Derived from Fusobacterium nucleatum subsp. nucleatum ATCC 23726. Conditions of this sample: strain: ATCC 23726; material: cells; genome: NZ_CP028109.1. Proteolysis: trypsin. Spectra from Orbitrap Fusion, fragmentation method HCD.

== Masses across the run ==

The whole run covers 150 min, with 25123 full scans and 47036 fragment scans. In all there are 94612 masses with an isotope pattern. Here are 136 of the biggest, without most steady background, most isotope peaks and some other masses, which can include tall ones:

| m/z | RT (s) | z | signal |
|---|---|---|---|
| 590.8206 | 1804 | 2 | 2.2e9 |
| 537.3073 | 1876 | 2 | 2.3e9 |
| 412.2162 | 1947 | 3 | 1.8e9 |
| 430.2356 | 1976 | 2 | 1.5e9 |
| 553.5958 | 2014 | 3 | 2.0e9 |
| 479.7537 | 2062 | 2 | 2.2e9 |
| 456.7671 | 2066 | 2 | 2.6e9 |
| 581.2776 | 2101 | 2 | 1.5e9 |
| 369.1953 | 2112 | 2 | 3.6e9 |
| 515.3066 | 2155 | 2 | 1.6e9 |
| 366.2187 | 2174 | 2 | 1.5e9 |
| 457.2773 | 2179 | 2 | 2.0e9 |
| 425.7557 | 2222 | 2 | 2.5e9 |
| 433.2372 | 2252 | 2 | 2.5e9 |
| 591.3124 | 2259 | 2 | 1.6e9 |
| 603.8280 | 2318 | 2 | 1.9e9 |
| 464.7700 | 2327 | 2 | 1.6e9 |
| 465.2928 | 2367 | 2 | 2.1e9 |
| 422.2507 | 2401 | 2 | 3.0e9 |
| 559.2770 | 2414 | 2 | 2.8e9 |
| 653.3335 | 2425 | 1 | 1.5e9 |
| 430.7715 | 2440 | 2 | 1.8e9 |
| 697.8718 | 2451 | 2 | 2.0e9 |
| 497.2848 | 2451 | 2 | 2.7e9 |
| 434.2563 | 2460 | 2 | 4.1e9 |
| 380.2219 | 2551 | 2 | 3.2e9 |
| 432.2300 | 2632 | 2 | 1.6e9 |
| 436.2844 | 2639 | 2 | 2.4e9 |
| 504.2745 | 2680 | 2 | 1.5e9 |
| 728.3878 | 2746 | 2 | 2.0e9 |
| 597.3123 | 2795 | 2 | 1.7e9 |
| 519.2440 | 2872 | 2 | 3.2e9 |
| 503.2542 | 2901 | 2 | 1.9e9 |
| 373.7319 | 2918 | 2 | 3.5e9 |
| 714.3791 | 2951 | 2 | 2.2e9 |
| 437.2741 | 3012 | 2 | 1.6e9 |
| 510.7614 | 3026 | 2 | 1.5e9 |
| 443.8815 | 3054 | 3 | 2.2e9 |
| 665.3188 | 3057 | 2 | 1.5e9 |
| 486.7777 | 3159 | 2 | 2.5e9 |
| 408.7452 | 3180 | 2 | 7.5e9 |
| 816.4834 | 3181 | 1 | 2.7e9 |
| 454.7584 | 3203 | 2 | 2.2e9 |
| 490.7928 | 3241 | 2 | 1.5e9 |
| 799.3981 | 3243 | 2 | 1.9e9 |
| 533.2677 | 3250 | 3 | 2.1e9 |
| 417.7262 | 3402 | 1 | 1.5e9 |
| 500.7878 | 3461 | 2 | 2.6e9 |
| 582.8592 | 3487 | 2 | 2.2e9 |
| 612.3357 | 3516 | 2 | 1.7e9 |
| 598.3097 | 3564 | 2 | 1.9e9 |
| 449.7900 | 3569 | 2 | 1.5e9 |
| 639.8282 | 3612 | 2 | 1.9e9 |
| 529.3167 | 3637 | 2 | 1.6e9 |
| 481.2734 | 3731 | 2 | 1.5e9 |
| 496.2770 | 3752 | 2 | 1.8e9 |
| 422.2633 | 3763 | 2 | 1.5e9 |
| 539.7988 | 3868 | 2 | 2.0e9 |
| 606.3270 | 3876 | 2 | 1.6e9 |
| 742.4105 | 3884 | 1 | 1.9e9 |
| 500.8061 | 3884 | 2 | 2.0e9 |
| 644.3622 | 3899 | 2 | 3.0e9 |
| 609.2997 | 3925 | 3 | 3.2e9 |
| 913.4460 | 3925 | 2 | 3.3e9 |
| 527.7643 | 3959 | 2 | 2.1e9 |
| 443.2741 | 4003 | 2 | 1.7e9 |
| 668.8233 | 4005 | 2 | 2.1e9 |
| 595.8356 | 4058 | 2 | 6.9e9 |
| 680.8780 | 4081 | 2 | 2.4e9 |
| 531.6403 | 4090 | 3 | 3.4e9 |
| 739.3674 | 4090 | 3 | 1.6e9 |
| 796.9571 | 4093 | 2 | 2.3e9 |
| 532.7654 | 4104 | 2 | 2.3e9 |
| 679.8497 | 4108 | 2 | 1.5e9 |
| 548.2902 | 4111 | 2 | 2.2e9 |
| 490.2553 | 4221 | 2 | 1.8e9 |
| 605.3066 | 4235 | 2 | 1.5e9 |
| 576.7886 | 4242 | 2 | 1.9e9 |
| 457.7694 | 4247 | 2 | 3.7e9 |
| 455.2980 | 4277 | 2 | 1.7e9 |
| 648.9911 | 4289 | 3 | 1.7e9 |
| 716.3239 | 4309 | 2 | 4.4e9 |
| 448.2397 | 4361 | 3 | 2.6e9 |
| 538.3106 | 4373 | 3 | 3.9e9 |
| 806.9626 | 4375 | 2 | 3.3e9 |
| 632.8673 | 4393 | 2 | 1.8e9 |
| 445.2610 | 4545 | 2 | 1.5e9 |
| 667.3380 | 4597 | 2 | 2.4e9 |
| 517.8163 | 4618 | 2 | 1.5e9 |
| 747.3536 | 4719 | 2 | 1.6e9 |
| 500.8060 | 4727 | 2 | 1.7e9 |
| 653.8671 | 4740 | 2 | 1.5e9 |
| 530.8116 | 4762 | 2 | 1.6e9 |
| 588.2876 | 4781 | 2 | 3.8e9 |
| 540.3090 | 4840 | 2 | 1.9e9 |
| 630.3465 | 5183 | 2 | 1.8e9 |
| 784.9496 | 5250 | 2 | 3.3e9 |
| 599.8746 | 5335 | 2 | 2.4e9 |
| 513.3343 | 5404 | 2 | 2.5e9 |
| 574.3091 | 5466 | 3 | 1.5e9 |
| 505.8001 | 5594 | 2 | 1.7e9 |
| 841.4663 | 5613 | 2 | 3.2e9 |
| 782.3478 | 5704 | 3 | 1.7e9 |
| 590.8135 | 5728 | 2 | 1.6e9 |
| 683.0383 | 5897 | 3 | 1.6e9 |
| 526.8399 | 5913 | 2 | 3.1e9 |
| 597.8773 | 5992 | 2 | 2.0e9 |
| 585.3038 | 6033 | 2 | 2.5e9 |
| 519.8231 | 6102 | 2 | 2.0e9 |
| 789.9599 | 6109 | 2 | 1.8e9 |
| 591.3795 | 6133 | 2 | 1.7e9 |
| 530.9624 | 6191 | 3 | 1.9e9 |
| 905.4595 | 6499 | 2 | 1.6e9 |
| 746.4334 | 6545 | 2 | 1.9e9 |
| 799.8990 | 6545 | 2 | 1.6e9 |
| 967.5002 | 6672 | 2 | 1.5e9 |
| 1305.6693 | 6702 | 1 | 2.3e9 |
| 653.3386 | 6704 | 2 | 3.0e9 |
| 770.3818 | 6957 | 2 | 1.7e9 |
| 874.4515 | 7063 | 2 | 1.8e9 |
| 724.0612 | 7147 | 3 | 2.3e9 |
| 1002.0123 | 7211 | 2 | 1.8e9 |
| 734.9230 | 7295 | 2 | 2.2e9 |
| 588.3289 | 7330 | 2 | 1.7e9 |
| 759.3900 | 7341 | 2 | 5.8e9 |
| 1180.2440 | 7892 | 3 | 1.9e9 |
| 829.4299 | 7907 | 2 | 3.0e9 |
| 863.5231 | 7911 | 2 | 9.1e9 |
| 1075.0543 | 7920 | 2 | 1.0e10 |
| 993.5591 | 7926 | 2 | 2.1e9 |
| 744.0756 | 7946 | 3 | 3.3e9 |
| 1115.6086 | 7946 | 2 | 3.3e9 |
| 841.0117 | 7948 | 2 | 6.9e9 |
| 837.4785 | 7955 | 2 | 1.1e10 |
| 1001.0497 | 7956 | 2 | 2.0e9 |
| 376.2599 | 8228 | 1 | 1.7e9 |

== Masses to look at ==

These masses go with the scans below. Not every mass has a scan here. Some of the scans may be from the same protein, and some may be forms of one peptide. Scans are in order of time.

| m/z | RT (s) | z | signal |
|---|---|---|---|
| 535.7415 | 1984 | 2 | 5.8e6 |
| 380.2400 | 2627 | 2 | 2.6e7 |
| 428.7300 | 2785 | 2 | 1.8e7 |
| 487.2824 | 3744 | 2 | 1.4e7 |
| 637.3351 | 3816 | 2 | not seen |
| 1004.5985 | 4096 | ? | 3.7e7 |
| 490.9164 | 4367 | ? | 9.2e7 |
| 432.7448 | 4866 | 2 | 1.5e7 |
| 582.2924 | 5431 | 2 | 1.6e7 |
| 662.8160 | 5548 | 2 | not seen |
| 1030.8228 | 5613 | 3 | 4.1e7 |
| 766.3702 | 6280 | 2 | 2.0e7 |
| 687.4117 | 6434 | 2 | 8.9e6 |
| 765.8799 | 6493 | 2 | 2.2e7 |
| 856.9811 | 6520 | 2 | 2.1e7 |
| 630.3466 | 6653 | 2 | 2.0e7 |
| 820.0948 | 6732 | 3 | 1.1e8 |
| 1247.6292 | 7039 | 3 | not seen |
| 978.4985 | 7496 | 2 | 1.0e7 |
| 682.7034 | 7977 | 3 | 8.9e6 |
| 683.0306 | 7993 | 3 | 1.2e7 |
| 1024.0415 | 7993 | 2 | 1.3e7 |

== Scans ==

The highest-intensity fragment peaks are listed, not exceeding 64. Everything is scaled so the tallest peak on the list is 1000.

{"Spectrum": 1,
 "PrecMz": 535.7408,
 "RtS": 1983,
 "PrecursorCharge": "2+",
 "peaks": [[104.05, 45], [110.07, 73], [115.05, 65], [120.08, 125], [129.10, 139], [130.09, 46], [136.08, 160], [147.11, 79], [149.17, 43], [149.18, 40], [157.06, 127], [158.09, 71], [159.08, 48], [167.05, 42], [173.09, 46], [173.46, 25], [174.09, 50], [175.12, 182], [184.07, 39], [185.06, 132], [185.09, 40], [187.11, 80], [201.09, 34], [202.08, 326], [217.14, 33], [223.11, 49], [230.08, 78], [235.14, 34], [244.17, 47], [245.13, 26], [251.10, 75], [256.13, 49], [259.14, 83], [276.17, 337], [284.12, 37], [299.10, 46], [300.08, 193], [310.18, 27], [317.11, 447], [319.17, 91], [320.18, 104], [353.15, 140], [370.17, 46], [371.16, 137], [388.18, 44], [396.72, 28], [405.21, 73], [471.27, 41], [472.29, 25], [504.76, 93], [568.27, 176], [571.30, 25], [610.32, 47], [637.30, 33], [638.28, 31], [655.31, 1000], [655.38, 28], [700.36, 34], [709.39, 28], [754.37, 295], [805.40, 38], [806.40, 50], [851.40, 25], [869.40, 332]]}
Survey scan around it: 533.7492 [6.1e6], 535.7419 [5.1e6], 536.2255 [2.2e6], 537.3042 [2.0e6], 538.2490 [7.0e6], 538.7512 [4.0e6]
What it could be:
  SNDVSYETR	99%
From: Bifunctional purine biosynthesis protein PurH (purH, D5RA24)
Peaks accounted for: 136.08 is immonium Y; 158.09 is y1-NH3; 174.09 is a2; 175.12 is y1; 184.07 is b2-H2O; 185.06 is b2-NH3; 187.11 is internal VS; 202.08 is b2; 223.11 is internal SY-CO; 230.08 is internal ND; 251.10 is internal SY; 259.14 is y2-NH3; 276.17 is y2; 299.10 is b3-H2O; 300.08 is b3-NH3; 317.11 is b3; 388.18 is y3-NH3; 405.21 is y3; 568.27 is y4; 637.30 is y5-H2O; 638.28 is y5-NH3; 655.31 is y5; 754.37 is y6; 851.40 is y7-H2O; 869.40 is y7

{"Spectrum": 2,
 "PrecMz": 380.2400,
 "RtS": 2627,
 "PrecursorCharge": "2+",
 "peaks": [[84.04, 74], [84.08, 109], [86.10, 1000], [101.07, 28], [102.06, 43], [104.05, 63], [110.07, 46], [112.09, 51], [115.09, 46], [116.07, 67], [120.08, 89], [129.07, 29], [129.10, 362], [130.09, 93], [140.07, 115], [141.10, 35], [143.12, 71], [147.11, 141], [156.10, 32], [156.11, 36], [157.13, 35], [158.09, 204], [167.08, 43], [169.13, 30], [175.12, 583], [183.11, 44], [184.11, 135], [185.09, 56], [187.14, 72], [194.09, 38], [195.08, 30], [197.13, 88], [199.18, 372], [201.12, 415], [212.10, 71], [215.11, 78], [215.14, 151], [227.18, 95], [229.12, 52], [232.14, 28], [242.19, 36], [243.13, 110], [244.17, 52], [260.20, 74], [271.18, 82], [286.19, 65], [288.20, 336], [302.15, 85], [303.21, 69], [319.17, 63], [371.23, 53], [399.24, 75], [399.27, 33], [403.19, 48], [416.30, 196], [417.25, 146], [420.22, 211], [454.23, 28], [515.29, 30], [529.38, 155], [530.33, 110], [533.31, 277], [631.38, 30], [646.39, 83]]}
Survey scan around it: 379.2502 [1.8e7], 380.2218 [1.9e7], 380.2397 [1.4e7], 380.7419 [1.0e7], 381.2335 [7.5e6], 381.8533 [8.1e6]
What it could be:
  ILITSGR	70%
  LLITSGR	25%
From: Coenzyme A biosynthesis bifunctional protein CoaBC (coaBC, D5RBN0)
Peaks accounted for (best match): 86.10 is immonium L/I; 112.09 is immonium R-NH3; 158.09 is y1-NH3; 175.12 is y1; 187.14 is internal IT-CO; 197.13 is internal IT-H2O; 199.18 is a2; 215.11 is y2-NH3; 215.14 is internal IT; 227.18 is b2; 232.14 is y2; 302.15 is y3-NH3; 319.17 is y3; 403.19 is y4-NH3; 420.22 is y4; 515.29 is y5-H2O; 533.31 is y5; 646.39 is y6

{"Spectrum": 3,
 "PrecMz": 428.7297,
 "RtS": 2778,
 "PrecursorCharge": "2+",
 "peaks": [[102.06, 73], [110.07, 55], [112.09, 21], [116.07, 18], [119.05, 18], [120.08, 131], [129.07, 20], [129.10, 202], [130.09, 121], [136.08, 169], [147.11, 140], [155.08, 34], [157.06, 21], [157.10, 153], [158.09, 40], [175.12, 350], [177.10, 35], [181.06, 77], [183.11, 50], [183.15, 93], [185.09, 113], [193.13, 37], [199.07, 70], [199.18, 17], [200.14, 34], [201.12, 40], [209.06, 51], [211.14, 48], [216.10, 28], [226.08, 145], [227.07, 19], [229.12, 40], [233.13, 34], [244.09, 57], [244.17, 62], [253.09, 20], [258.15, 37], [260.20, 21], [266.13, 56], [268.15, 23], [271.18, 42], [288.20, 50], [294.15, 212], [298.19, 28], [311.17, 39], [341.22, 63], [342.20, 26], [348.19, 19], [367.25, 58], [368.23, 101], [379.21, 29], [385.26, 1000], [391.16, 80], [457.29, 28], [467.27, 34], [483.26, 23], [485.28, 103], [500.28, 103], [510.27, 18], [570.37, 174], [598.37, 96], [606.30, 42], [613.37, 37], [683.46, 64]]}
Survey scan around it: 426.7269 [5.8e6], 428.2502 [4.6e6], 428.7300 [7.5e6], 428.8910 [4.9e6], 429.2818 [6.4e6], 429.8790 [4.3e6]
What it could be:
  ENIDPIR	99%
From: Coenzyme A biosynthesis bifunctional protein CoaBC (coaBC, D5RBN0)
Peaks accounted for: 102.06 is a1; 112.09 is immonium R-NH3; 158.09 is y1-NH3; 175.12 is y1; 216.10 is a2; 226.08 is b2-H2O; 227.07 is b2-NH3; 244.09 is b2; 271.18 is y2-NH3; 288.20 is y2; 367.25 is y3-H2O; 368.23 is y3-NH3; 385.26 is y3; 483.26 is y4-NH3; 500.28 is y4; 613.37 is y5

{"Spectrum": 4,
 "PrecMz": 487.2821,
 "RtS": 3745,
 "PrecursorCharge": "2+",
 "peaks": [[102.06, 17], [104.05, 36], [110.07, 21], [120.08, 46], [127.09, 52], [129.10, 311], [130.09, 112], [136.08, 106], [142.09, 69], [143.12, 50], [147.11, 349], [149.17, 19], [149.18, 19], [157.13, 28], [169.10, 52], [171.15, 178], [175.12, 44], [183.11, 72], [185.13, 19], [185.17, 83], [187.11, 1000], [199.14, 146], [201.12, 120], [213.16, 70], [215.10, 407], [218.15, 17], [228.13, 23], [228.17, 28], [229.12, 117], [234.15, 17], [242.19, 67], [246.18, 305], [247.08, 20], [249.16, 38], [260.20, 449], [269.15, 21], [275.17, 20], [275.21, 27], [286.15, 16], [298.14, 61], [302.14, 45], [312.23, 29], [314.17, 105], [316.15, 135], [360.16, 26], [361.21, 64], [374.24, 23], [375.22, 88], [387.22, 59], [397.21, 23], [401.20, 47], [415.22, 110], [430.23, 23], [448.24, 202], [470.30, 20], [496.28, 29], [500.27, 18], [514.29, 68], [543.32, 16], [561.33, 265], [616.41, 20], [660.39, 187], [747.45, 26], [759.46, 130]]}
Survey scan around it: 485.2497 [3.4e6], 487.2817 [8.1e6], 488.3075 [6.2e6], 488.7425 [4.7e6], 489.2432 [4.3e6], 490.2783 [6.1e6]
What it could be:
  DVVVISDVK	99%
From: Bifunctional purine biosynthesis protein PurH (purH, D5RA24)
Peaks accounted for: 129.10 is y1-H2O; 130.09 is y1-NH3; 147.11 is y1; 171.15 is internal VV-CO; 183.11 is internal IS-H2O; 185.17 is internal VI-CO; 187.11 is a2; 199.14 is internal VV; 201.12 is internal IS; 213.16 is internal VI; 215.10 is b2; 228.17 is y2-H2O; 246.18 is y2; 298.14 is internal ISD-H2O; 302.14 is internal SDV; 312.23 is internal VVI; 314.17 is b3; 316.15 is internal ISD; 361.21 is y3; 415.22 is internal VISD; 430.23 is y4-H2O; 448.24 is y4; 543.32 is y5-H2O; 561.33 is y5; 660.39 is y6; 759.46 is y7

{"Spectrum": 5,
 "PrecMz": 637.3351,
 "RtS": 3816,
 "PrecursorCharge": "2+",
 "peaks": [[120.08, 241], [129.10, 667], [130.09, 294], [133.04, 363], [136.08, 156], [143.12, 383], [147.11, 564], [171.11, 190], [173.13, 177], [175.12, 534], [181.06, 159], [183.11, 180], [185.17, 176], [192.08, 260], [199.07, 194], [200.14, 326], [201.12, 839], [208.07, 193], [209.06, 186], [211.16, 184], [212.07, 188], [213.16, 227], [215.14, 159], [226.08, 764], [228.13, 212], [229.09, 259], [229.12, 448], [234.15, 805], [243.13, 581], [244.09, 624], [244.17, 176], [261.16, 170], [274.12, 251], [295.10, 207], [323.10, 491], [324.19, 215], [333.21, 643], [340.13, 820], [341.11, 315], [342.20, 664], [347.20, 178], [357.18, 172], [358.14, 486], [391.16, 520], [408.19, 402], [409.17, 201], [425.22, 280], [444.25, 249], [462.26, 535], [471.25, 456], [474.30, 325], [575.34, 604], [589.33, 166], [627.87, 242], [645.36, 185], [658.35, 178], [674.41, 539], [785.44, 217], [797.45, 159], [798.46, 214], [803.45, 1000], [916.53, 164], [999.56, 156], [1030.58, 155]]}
What it could be:
  ENNIEVIEVSK	99%
From: Bifunctional purine biosynthesis protein PurH (purH, D5RA24)
Peaks accounted for: 129.10 is y1-H2O; 130.09 is y1-NH3; 147.11 is y1; 226.08 is b2-H2O; 234.15 is y2; 244.09 is b2; 324.19 is internal IEV-H2O; 333.21 is y3; 340.13 is b3-H2O; 341.11 is b3-NH3; 342.20 is internal IEV; 357.18 is internal NIE; 358.14 is b3; 444.25 is y4-H2O; 462.26 is y4; 471.25 is internal EVIE; 575.34 is y5; 674.41 is y6; 785.44 is y7-H2O; 803.45 is y7; 916.53 is y8; 1030.58 is y9

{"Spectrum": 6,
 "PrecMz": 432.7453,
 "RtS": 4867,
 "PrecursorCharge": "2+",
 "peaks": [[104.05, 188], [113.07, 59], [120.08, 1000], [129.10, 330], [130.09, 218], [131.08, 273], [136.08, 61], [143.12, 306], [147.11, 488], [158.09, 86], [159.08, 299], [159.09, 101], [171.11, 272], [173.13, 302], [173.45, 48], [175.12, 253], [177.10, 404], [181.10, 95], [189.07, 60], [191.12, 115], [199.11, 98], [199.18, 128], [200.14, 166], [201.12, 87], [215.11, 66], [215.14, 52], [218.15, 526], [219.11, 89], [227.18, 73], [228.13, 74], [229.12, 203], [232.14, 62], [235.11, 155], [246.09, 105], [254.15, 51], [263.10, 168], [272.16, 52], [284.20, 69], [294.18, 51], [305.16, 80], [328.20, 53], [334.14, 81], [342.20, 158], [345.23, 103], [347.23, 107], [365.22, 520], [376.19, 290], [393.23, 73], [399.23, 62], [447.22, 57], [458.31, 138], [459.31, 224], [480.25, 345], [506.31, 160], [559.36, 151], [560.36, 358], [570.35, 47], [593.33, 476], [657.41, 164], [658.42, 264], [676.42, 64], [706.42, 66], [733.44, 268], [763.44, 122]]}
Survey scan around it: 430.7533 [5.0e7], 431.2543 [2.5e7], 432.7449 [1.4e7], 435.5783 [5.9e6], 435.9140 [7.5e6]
What it could be:
  TGILDFAK	99%
From: Bifunctional purine biosynthesis protein PurH (purH, D5RA24)
Peaks accounted for: 120.08 is immonium F; 129.10 is y1-H2O; 130.09 is y1-NH3; 131.08 is a2; 147.11 is y1; 159.08 is b2; 200.14 is y2-H2O; 201.12 is y2-NH3; 218.15 is y2; 254.15 is b3-H2O; 272.16 is b3; 284.20 is internal GIL; 334.14 is internal DFA; 342.20 is internal ILD; 365.22 is y3; 376.19 is internal LDF; 399.23 is internal GILD; 447.22 is internal LDFA; 480.25 is y4; 593.33 is y5; 706.42 is y6; 763.44 is y7

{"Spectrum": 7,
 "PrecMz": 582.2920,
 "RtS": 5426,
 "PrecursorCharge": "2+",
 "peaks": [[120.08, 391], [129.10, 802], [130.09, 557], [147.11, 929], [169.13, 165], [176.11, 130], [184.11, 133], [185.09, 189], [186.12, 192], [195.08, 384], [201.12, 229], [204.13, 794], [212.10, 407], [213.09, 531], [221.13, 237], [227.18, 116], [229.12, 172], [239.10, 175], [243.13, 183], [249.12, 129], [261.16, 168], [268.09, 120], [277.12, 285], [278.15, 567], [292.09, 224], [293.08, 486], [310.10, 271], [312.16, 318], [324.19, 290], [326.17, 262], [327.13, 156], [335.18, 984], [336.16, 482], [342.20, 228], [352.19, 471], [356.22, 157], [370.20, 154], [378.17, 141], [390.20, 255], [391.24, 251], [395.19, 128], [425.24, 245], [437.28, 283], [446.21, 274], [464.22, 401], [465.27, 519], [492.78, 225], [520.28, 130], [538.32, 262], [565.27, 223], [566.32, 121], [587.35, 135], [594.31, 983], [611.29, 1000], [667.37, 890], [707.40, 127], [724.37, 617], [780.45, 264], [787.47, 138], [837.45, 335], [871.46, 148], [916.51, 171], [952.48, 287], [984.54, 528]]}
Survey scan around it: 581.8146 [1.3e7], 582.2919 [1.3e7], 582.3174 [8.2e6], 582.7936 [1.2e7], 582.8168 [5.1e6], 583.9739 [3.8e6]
What it could be:
  NPDILFEMGK	99%
From: Coenzyme A biosynthesis bifunctional protein CoaBC (coaBC, D5RBN0)
Peaks accounted for: 120.08 is immonium F; 129.10 is y1-H2O; 130.09 is y1-NH3; 147.11 is y1; 184.11 is a2; 186.12 is y2-H2O; 195.08 is b2-NH3; 204.13 is y2; 212.10 is b2; 310.10 is b3-NH3; 326.17 is internal PDI; 327.13 is b3; 335.18 is y3; 342.20 is internal DIL; 390.20 is internal LFE; 446.21 is y4-H2O; 464.22 is y4; 611.29 is y5; 724.37 is y6; 837.45 is y7; 952.48 is y8
Likely also present: FTETVEVALR (2+), giving 249.12 is b2; 378.17 is b3; 587.35 is y5; 787.47 is y7; 916.51 is y8

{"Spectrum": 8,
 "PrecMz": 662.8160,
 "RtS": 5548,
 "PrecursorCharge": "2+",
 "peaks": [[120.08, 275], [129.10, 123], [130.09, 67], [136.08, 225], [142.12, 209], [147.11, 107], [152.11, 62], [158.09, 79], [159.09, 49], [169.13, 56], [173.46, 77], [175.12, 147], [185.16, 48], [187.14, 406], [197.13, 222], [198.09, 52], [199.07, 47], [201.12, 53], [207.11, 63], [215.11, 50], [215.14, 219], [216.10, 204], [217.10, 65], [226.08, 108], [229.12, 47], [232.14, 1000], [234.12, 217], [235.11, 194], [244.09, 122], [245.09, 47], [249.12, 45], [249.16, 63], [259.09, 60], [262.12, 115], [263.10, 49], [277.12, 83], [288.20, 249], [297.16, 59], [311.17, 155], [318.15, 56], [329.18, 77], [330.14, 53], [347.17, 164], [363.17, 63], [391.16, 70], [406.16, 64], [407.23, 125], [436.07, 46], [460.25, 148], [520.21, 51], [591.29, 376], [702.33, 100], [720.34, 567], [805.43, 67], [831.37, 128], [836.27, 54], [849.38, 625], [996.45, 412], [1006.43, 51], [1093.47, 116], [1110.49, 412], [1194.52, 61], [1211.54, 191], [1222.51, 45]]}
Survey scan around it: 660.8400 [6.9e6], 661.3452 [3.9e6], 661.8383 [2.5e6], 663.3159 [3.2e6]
What it could be:
  ITNFEEMLDGR	99%
From: Bifunctional purine biosynthesis protein PurH (purH, D5RA24)
Peaks accounted for: 120.08 is immonium F; 158.09 is y1-NH3; 175.12 is y1; 187.14 is a2; 197.13 is b2-H2O; 198.09 is internal TN-H2O; 201.12 is internal LD-CO; 215.11 is y2-NH3; 215.14 is b2; 216.10 is internal TN; 229.12 is internal LD; 232.14 is y2; 234.12 is internal NF-CO; 249.12 is internal FE-CO; 259.09 is internal EE; 262.12 is internal NF; 277.12 is internal FE; 311.17 is b3-H2O; 329.18 is b3; 330.14 is y3-NH3; 347.17 is y3; 363.17 is internal TNF; 391.16 is internal NFE; 406.16 is internal FEE; 460.25 is y4; 520.21 is internal NFEE; 591.29 is y5; 702.33 is y6-H2O; 720.34 is y6; 831.37 is y7-H2O; 849.38 is y7; 996.45 is y8; 1110.49 is y9; 1194.52 is y10-NH3; 1211.54 is y10

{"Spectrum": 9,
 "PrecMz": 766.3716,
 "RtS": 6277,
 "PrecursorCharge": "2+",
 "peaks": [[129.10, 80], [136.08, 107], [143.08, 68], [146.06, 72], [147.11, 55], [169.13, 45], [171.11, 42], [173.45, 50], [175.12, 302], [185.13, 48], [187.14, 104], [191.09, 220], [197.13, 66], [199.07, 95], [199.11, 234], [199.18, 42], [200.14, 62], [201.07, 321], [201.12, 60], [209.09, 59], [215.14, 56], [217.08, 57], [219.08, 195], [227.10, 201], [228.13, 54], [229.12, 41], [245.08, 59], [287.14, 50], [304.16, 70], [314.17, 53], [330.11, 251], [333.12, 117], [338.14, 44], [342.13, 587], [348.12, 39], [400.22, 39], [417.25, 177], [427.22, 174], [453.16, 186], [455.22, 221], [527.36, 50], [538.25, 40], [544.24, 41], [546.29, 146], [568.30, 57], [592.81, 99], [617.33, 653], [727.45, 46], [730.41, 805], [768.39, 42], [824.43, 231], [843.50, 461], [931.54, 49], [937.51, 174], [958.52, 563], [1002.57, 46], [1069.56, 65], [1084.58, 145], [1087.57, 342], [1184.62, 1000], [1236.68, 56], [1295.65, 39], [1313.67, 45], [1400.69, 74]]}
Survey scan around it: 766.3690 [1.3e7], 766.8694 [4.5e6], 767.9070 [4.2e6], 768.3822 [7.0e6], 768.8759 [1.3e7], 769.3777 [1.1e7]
What it could be:
  MSEPEDIIAEIER	99%
From: Coenzyme A biosynthesis bifunctional protein CoaBC (coaBC, D5RBN0)
Peaks accounted for: 175.12 is y1; 185.13 is internal IA; 191.09 is a2; 199.07 is internal SE-H2O; 199.11 is internal EP-CO; 201.07 is b2-H2O; 201.12 is internal DI-CO; 209.09 is internal EP-H2O; 217.08 is internal SE; 219.08 is b2; 227.10 is internal EP; 229.12 is internal DI; 245.08 is internal ED; 287.14 is y2-NH3; 304.16 is y2; 314.17 is internal IAE; 330.11 is b3-H2O; 342.13 is internal PED; 348.12 is b3; 400.22 is y3-NH3; 417.25 is y3; 455.22 is internal PEDI; 546.29 is y4; 568.30 is internal PEDII; 592.81 is y10(2+); 617.33 is y5; 730.41 is y6; 843.50 is y7; 958.52 is y8; 1069.56 is y9-H2O; 1087.57 is y9; 1184.62 is y10; 1295.65 is y11-H2O; 1313.67 is y11; 1400.69 is y12

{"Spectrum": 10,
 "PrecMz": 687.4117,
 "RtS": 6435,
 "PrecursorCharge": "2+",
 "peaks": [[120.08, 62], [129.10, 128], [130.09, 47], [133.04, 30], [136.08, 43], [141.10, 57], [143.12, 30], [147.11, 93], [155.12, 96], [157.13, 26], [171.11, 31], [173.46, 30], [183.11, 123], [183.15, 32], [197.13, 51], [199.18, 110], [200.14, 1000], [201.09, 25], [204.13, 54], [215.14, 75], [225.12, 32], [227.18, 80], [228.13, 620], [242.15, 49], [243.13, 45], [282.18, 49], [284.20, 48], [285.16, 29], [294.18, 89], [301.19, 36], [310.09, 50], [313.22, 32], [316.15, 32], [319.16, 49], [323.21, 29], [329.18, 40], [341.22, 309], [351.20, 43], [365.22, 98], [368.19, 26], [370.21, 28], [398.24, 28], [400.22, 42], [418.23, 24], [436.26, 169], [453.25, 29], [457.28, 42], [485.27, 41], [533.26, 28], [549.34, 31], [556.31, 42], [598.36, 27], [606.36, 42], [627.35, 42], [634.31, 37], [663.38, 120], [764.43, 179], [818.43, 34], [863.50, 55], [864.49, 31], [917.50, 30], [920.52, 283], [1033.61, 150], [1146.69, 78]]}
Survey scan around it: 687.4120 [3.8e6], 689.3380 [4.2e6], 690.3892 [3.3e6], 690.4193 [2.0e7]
What it could be:
  NILLGVTGGIAAFK	99%
From: Coenzyme A biosynthesis bifunctional protein CoaBC (coaBC, D5RBN0)
Peaks accounted for: 120.08 is immonium F; 129.10 is y1-H2O; 130.09 is y1-NH3; 143.12 is internal LG-CO; 147.11 is y1; 171.11 is internal LG; 199.18 is internal IL-CO; 200.14 is a2; 227.18 is internal IL; 228.13 is b2; 242.15 is internal GIA; 284.20 is internal LLG; 294.18 is y2; 313.22 is a3; 323.21 is b3-H2O; 329.18 is internal TGGI; 341.22 is b3; 365.22 is y3; 436.26 is y4; 549.34 is y5; 606.36 is y6; 663.38 is y7; 764.43 is y8; 863.50 is y9; 920.52 is y10; 1033.61 is y11; 1146.69 is y12

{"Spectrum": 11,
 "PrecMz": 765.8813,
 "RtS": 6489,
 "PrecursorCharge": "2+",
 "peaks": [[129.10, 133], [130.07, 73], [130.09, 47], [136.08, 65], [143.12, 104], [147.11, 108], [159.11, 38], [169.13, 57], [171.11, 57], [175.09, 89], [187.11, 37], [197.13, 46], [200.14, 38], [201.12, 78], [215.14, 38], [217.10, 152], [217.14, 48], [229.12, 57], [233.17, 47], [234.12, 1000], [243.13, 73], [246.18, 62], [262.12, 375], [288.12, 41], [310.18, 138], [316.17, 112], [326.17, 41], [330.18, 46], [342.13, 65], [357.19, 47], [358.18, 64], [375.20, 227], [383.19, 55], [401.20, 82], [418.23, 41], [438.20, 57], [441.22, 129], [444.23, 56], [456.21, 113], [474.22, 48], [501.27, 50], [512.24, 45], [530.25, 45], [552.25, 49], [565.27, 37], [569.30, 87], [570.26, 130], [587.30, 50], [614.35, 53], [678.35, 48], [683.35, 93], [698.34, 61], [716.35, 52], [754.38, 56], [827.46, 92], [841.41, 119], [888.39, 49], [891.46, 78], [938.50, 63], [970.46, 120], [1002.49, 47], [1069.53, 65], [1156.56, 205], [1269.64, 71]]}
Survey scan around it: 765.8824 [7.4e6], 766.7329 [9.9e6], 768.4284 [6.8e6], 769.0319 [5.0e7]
What it could be:
  NFISVESALEMYK	99%
From: Coenzyme A biosynthesis bifunctional protein CoaBC (coaBC, D5RBN0)
Peaks accounted for: 129.10 is y1-H2O; 130.09 is y1-NH3; 136.08 is immonium Y; 147.11 is y1; 159.11 is internal SV-CO; 187.11 is internal SV; 201.12 is internal IS; 215.14 is internal LE-CO; 229.12 is internal VE; 234.12 is a2; 243.13 is internal LE; 262.12 is b2; 288.12 is internal ESA; 310.18 is y2; 357.19 is b3-H2O; 358.18 is b3-NH3; 375.20 is b3; 401.20 is internal ESAL; 441.22 is y3; 444.23 is b4-H2O; 552.25 is y4-H2O; 570.26 is y4; 683.35 is y5; 754.38 is y6; 841.41 is y7; 970.46 is y8; 1069.53 is y9; 1156.56 is y10; 1269.64 is y11

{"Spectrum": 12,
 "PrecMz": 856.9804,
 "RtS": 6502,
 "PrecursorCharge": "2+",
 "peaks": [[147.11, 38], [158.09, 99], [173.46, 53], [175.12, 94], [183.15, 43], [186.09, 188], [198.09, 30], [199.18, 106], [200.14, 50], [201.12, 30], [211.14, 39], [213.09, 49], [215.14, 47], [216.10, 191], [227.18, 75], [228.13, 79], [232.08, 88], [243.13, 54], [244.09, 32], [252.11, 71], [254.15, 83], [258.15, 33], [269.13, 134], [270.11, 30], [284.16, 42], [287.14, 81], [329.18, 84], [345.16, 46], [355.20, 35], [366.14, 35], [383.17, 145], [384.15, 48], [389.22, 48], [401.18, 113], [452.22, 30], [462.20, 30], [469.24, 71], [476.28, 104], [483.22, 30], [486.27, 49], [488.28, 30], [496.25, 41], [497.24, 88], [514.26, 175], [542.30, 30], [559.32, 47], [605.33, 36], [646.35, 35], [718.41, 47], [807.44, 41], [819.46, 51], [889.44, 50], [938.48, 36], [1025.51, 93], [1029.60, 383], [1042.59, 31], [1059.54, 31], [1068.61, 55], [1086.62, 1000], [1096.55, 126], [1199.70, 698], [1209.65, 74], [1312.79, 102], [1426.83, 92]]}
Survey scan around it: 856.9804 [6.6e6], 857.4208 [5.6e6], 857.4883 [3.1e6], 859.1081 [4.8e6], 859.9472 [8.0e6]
What it could be:
  NATNIIGPLTLETLSR	99%
From: Coenzyme A biosynthesis bifunctional protein CoaBC (coaBC, D5RBN0)
Peaks accounted for: 158.09 is a2; 175.12 is y1; 183.15 is internal PL-CO; 186.09 is b2; 198.09 is internal TN-H2O; 199.18 is internal II-CO; 200.14 is internal NI-CO; 201.12 is internal LS; 211.14 is internal PL; 215.14 is internal LT; 216.10 is internal TN; 227.18 is internal II; 228.13 is internal NI; 243.13 is internal LE; 269.13 is b3-H2O; 270.11 is b3-NH3; 287.14 is b3; 329.18 is internal TNI; 383.17 is b4-H2O; 384.15 is b4-NH3; 401.18 is b4; 476.28 is y4; 486.27 is a5; 496.25 is b5-H2O; 497.24 is b5-NH3; 514.26 is b5; 605.33 is y5; 718.41 is y6; 819.46 is y7; 1029.60 is y9; 1068.61 is y10-H2O; 1086.62 is y10; 1199.70 is y11; 1312.79 is y12; 1426.83 is y13

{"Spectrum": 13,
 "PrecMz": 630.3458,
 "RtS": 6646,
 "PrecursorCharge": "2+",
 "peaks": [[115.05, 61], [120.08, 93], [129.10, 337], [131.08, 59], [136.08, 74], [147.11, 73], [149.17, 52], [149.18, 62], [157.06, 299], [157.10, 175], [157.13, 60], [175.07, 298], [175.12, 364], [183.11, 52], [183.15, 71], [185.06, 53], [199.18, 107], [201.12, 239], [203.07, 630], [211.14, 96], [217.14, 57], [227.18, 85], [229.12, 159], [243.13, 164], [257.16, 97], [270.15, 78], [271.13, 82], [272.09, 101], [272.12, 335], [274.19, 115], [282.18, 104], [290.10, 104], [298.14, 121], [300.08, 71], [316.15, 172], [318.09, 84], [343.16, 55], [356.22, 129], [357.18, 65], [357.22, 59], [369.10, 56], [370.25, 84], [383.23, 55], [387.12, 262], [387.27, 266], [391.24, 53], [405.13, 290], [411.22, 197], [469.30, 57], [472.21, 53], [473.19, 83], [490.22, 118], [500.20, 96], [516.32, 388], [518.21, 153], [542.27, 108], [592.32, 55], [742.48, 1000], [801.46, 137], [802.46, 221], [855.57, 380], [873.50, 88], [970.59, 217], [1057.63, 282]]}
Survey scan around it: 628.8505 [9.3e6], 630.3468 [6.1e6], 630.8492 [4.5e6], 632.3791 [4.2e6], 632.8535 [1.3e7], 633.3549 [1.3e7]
What it could be:
  SDSDLILELVR	99%
From: Coenzyme A biosynthesis bifunctional protein CoaBC (coaBC, D5RBN0)
Peaks accounted for: 175.07 is a2; 175.12 is y1; 185.06 is b2-H2O; 199.18 is internal LI-CO; 201.12 is internal DL-CO; 203.07 is b2; 227.18 is internal LI; 229.12 is internal DL; 243.13 is internal LE; 257.16 is y2-NH3; 272.09 is b3-H2O; 274.19 is y2; 290.10 is b3; 298.14 is internal SDL-H2O; 300.08 is internal DSD-H2O; 316.15 is internal SDL; 318.09 is internal DSD; 356.22 is internal ILE; 370.25 is y3-NH3; 387.12 is b4-H2O; 387.27 is y3; 405.13 is b4; 469.30 is internal LILE; 490.22 is a5; 500.20 is b5-H2O; 516.32 is y4; 518.21 is b5; 742.48 is y6; 855.57 is y7; 970.59 is y8; 1057.63 is y9

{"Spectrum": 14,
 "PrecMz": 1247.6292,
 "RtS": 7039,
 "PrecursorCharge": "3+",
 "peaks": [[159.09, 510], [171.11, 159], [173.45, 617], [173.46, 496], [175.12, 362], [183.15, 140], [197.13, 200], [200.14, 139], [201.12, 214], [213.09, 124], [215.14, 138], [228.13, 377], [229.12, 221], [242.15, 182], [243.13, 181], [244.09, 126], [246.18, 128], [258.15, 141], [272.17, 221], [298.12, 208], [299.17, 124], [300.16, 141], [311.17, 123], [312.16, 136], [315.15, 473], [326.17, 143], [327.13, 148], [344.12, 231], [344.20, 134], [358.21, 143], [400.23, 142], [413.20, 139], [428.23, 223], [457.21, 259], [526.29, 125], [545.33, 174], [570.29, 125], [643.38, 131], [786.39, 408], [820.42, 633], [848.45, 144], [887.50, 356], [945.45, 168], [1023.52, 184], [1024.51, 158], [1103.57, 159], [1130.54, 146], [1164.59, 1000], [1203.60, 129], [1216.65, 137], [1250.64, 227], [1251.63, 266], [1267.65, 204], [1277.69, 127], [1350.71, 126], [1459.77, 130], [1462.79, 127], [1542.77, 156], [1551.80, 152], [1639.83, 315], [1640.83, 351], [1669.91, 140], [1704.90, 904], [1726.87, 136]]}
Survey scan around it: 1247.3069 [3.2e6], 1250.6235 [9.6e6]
What it could be: no peptide assigned

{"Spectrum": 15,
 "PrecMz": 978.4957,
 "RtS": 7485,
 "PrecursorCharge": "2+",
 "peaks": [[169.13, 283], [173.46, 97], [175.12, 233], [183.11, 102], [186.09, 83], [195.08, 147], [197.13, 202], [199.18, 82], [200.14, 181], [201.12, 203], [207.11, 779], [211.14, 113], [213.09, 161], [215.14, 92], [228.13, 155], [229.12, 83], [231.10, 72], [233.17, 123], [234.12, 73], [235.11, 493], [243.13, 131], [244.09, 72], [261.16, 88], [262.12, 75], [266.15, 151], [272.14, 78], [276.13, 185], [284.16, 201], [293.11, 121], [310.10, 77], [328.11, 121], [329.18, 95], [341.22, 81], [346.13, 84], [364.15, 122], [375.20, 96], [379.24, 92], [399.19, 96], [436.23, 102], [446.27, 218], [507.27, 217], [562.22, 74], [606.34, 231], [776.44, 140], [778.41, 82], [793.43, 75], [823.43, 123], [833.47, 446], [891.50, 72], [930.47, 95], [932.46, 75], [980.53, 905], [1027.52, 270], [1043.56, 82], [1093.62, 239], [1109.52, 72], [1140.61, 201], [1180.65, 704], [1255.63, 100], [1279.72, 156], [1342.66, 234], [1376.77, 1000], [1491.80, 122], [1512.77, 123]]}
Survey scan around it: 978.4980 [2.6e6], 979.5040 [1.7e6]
What it could be:
  AYETDPVSIFGGIVAFNR	99%
From: Bifunctional purine biosynthesis protein PurH (purH, D5RA24)
Peaks accounted for: 169.13 is internal PV-CO; 175.12 is y1; 183.11 is internal SI-H2O; 197.13 is internal PV; 201.12 is internal SI; 207.11 is a2; 213.09 is internal DP; 228.13 is internal GGI; 231.10 is internal ET; 233.17 is internal IF-CO; 234.12 is internal FN-CO; 235.11 is b2; 261.16 is internal IF; 262.12 is internal FN; 266.15 is internal PVS-H2O; 272.14 is y2-NH3; 284.16 is internal PVS; 293.11 is internal YE; 328.11 is internal ETD-H2O; 341.22 is internal GIVA; 346.13 is internal ETD; 364.15 is b3; 375.20 is internal IFGG; 399.19 is internal DPVS; 436.23 is y3; 507.27 is y4; 562.22 is b5-H2O; 606.34 is y5; 776.44 is y7; 833.47 is y8; 980.53 is y9; 1093.62 is y10; 1180.65 is y11; 1279.72 is y12; 1376.77 is y13; 1491.80 is y14

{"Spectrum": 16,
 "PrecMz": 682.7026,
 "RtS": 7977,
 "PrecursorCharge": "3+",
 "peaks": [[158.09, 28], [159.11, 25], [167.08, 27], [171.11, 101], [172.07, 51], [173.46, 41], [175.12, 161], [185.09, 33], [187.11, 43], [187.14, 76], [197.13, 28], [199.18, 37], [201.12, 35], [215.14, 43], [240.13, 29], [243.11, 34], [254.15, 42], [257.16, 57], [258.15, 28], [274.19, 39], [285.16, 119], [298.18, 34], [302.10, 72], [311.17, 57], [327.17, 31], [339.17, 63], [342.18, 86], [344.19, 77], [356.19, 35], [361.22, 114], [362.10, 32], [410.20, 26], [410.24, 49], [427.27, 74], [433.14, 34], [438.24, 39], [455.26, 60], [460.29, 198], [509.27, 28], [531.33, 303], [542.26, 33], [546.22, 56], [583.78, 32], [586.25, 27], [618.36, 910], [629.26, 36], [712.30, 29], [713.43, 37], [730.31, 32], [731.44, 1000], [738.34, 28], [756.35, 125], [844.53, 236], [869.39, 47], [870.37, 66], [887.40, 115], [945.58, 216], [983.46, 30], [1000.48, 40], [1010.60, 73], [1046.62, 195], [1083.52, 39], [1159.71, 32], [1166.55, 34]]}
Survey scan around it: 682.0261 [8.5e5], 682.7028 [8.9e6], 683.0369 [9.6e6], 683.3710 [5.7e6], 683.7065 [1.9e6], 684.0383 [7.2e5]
What it could be:
  VANGIADDMLTTIISAVSVR	70%
  VANGIADDMLTTILSAVSVR	25%
From: Coenzyme A biosynthesis bifunctional protein CoaBC (coaBC, D5RBN0)
Peaks accounted for (best match): 158.09 is y1-NH3; 159.11 is internal VS-CO; 171.11 is b2; 172.07 is internal NG; 175.12 is y1; 187.11 is internal VS; 187.14 is internal LT-CO; 197.13 is internal LT-H2O; 201.12 is internal IS; 215.14 is internal LT; 240.13 is internal SAV-H2O; 243.11 is internal ANG; 257.16 is a3; 258.15 is internal SAV; 274.19 is y2; 285.16 is b3; 302.10 is internal ADD; 342.18 is b4; 344.19 is y3-NH3; 356.19 is internal ANGI; 361.22 is y3; 362.10 is internal DDM; 427.27 is a5; 433.14 is internal ADDM; 438.24 is b5-NH3; 455.26 is b5; 460.29 is y4; 509.27 is b6-NH3; 531.33 is y5; 618.36 is y6; 713.43 is y7-H2O; 731.44 is y7; 738.34 is b8-H2O; 756.35 is b8; 844.53 is y8; 869.39 is b9-H2O; 870.37 is b9-NH3; 887.40 is b9; 945.58 is y9; 983.46 is b10-NH3; 1000.48 is b10; 1046.62 is y10; 1083.52 is b11-H2O; 1159.71 is y11

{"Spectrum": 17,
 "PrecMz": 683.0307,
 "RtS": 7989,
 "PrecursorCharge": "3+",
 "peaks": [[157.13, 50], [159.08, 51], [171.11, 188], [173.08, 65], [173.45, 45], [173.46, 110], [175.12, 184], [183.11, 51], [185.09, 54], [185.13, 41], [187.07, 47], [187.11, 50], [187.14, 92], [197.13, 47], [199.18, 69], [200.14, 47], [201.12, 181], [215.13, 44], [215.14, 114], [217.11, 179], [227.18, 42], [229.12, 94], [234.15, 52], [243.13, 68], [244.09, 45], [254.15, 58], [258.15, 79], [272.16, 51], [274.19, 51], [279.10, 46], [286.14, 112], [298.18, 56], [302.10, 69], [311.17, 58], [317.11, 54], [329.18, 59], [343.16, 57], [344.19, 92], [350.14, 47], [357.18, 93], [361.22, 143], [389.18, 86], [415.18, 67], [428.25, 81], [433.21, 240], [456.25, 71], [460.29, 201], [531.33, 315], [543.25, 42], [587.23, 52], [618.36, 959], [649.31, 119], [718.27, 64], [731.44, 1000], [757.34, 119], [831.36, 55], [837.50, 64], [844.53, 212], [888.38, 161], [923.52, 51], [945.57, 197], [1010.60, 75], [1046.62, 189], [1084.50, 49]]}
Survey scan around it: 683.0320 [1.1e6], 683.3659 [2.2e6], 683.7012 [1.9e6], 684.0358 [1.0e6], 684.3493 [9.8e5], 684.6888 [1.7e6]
What it could be:
  VAN(deam)GIADDMLTTIISAVSVR	85%
  VAN(deam)GIADDMLTTILSAVSVR	15%
From: Coenzyme A biosynthesis bifunctional protein CoaBC (coaBC, D5RBN0)
Peaks accounted for (best match): 157.13 is internal IA-CO; 159.08 is internal SA; 171.11 is b2; 175.12 is y1; 183.11 is internal IS-H2O; 185.13 is internal IA; 187.07 is internal AN(deam); 187.11 is internal VS; 187.14 is internal LT-CO; 197.13 is internal LT-H2O; 199.18 is internal II-CO; 201.12 is internal IS; 215.14 is internal LT; 227.18 is internal II; 244.09 is internal AN(deam)G; 254.15 is internal ISA-H2O; 258.15 is a3; 272.16 is internal ISA; 274.19 is y2; 286.14 is b3; 302.10 is internal ADD; 343.16 is b4; 344.19 is y3-NH3; 357.18 is internal AN(deam)GI; 361.22 is y3; 415.18 is internal IADD; 428.25 is a5; 456.25 is b5; 460.29 is y4; 531.33 is y5; 618.36 is y6; 731.44 is y7; 757.34 is b8; 844.53 is y8; 888.38 is b9; 945.57 is y9; 1046.62 is y10; 1084.50 is b11-H2O

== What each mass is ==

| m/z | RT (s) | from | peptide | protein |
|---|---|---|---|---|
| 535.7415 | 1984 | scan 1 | SNDVSYETR | purH |
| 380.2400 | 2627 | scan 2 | ILITSGR (I or L uncertain) | coaBC |
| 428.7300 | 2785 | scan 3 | ENIDPIR | coaBC |
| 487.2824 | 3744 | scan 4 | DVVVISDVK | purH |
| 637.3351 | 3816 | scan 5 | ENNIEVIEVSK | purH |
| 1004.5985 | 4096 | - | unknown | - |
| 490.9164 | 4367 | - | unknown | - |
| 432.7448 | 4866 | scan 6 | TGILDFAK | purH |
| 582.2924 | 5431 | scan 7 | NPDILFEMGK | coaBC |
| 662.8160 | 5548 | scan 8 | ITNFEEMLDGR | purH |
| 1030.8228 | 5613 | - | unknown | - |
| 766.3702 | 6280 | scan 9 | MSEPEDIIAEIER | coaBC |
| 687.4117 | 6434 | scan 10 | NILLGVTGGIAAFK | coaBC |
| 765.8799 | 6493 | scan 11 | NFISVESALEMYK | coaBC |
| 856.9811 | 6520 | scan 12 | NATNIIGPLTLETLSR | coaBC |
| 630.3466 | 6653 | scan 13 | SDSDLILELVR | coaBC |
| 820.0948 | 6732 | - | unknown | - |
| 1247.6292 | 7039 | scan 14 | unknown | - |
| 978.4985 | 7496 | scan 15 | AYETDPVSIFGGIVAFNR | purH |
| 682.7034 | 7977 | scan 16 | VANGIADDMLTTIISAVSVR (I or L uncertain) | coaBC |
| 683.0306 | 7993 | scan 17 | VAN(deam)GIADDMLTTIISAVSVR | coaBC |
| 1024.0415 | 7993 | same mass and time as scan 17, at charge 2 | VAN(deam)GIADDMLTTIISAVSVR | coaBC |

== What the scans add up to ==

- Scans 1, 4, 5, 6, 8 and 15: 6 peptides of Bifunctional purine biosynthesis protein PurH (purH, D5RA24). These scans cover residues 13-20, 41-62, 139-147, 159-167 and 288-305 of its 504 residues.
- Scans 2, 3, 7, 9, 10, 11, 12, 13, 16 and 17: 9 peptides of Coenzyme A biosynthesis bifunctional protein CoaBC (coaBC, D5RBN0). These scans cover residues 3-16, 38-53, 94-113, 164-176, 195-201, 204-210, 252-264 and 298-318 of its 404 residues.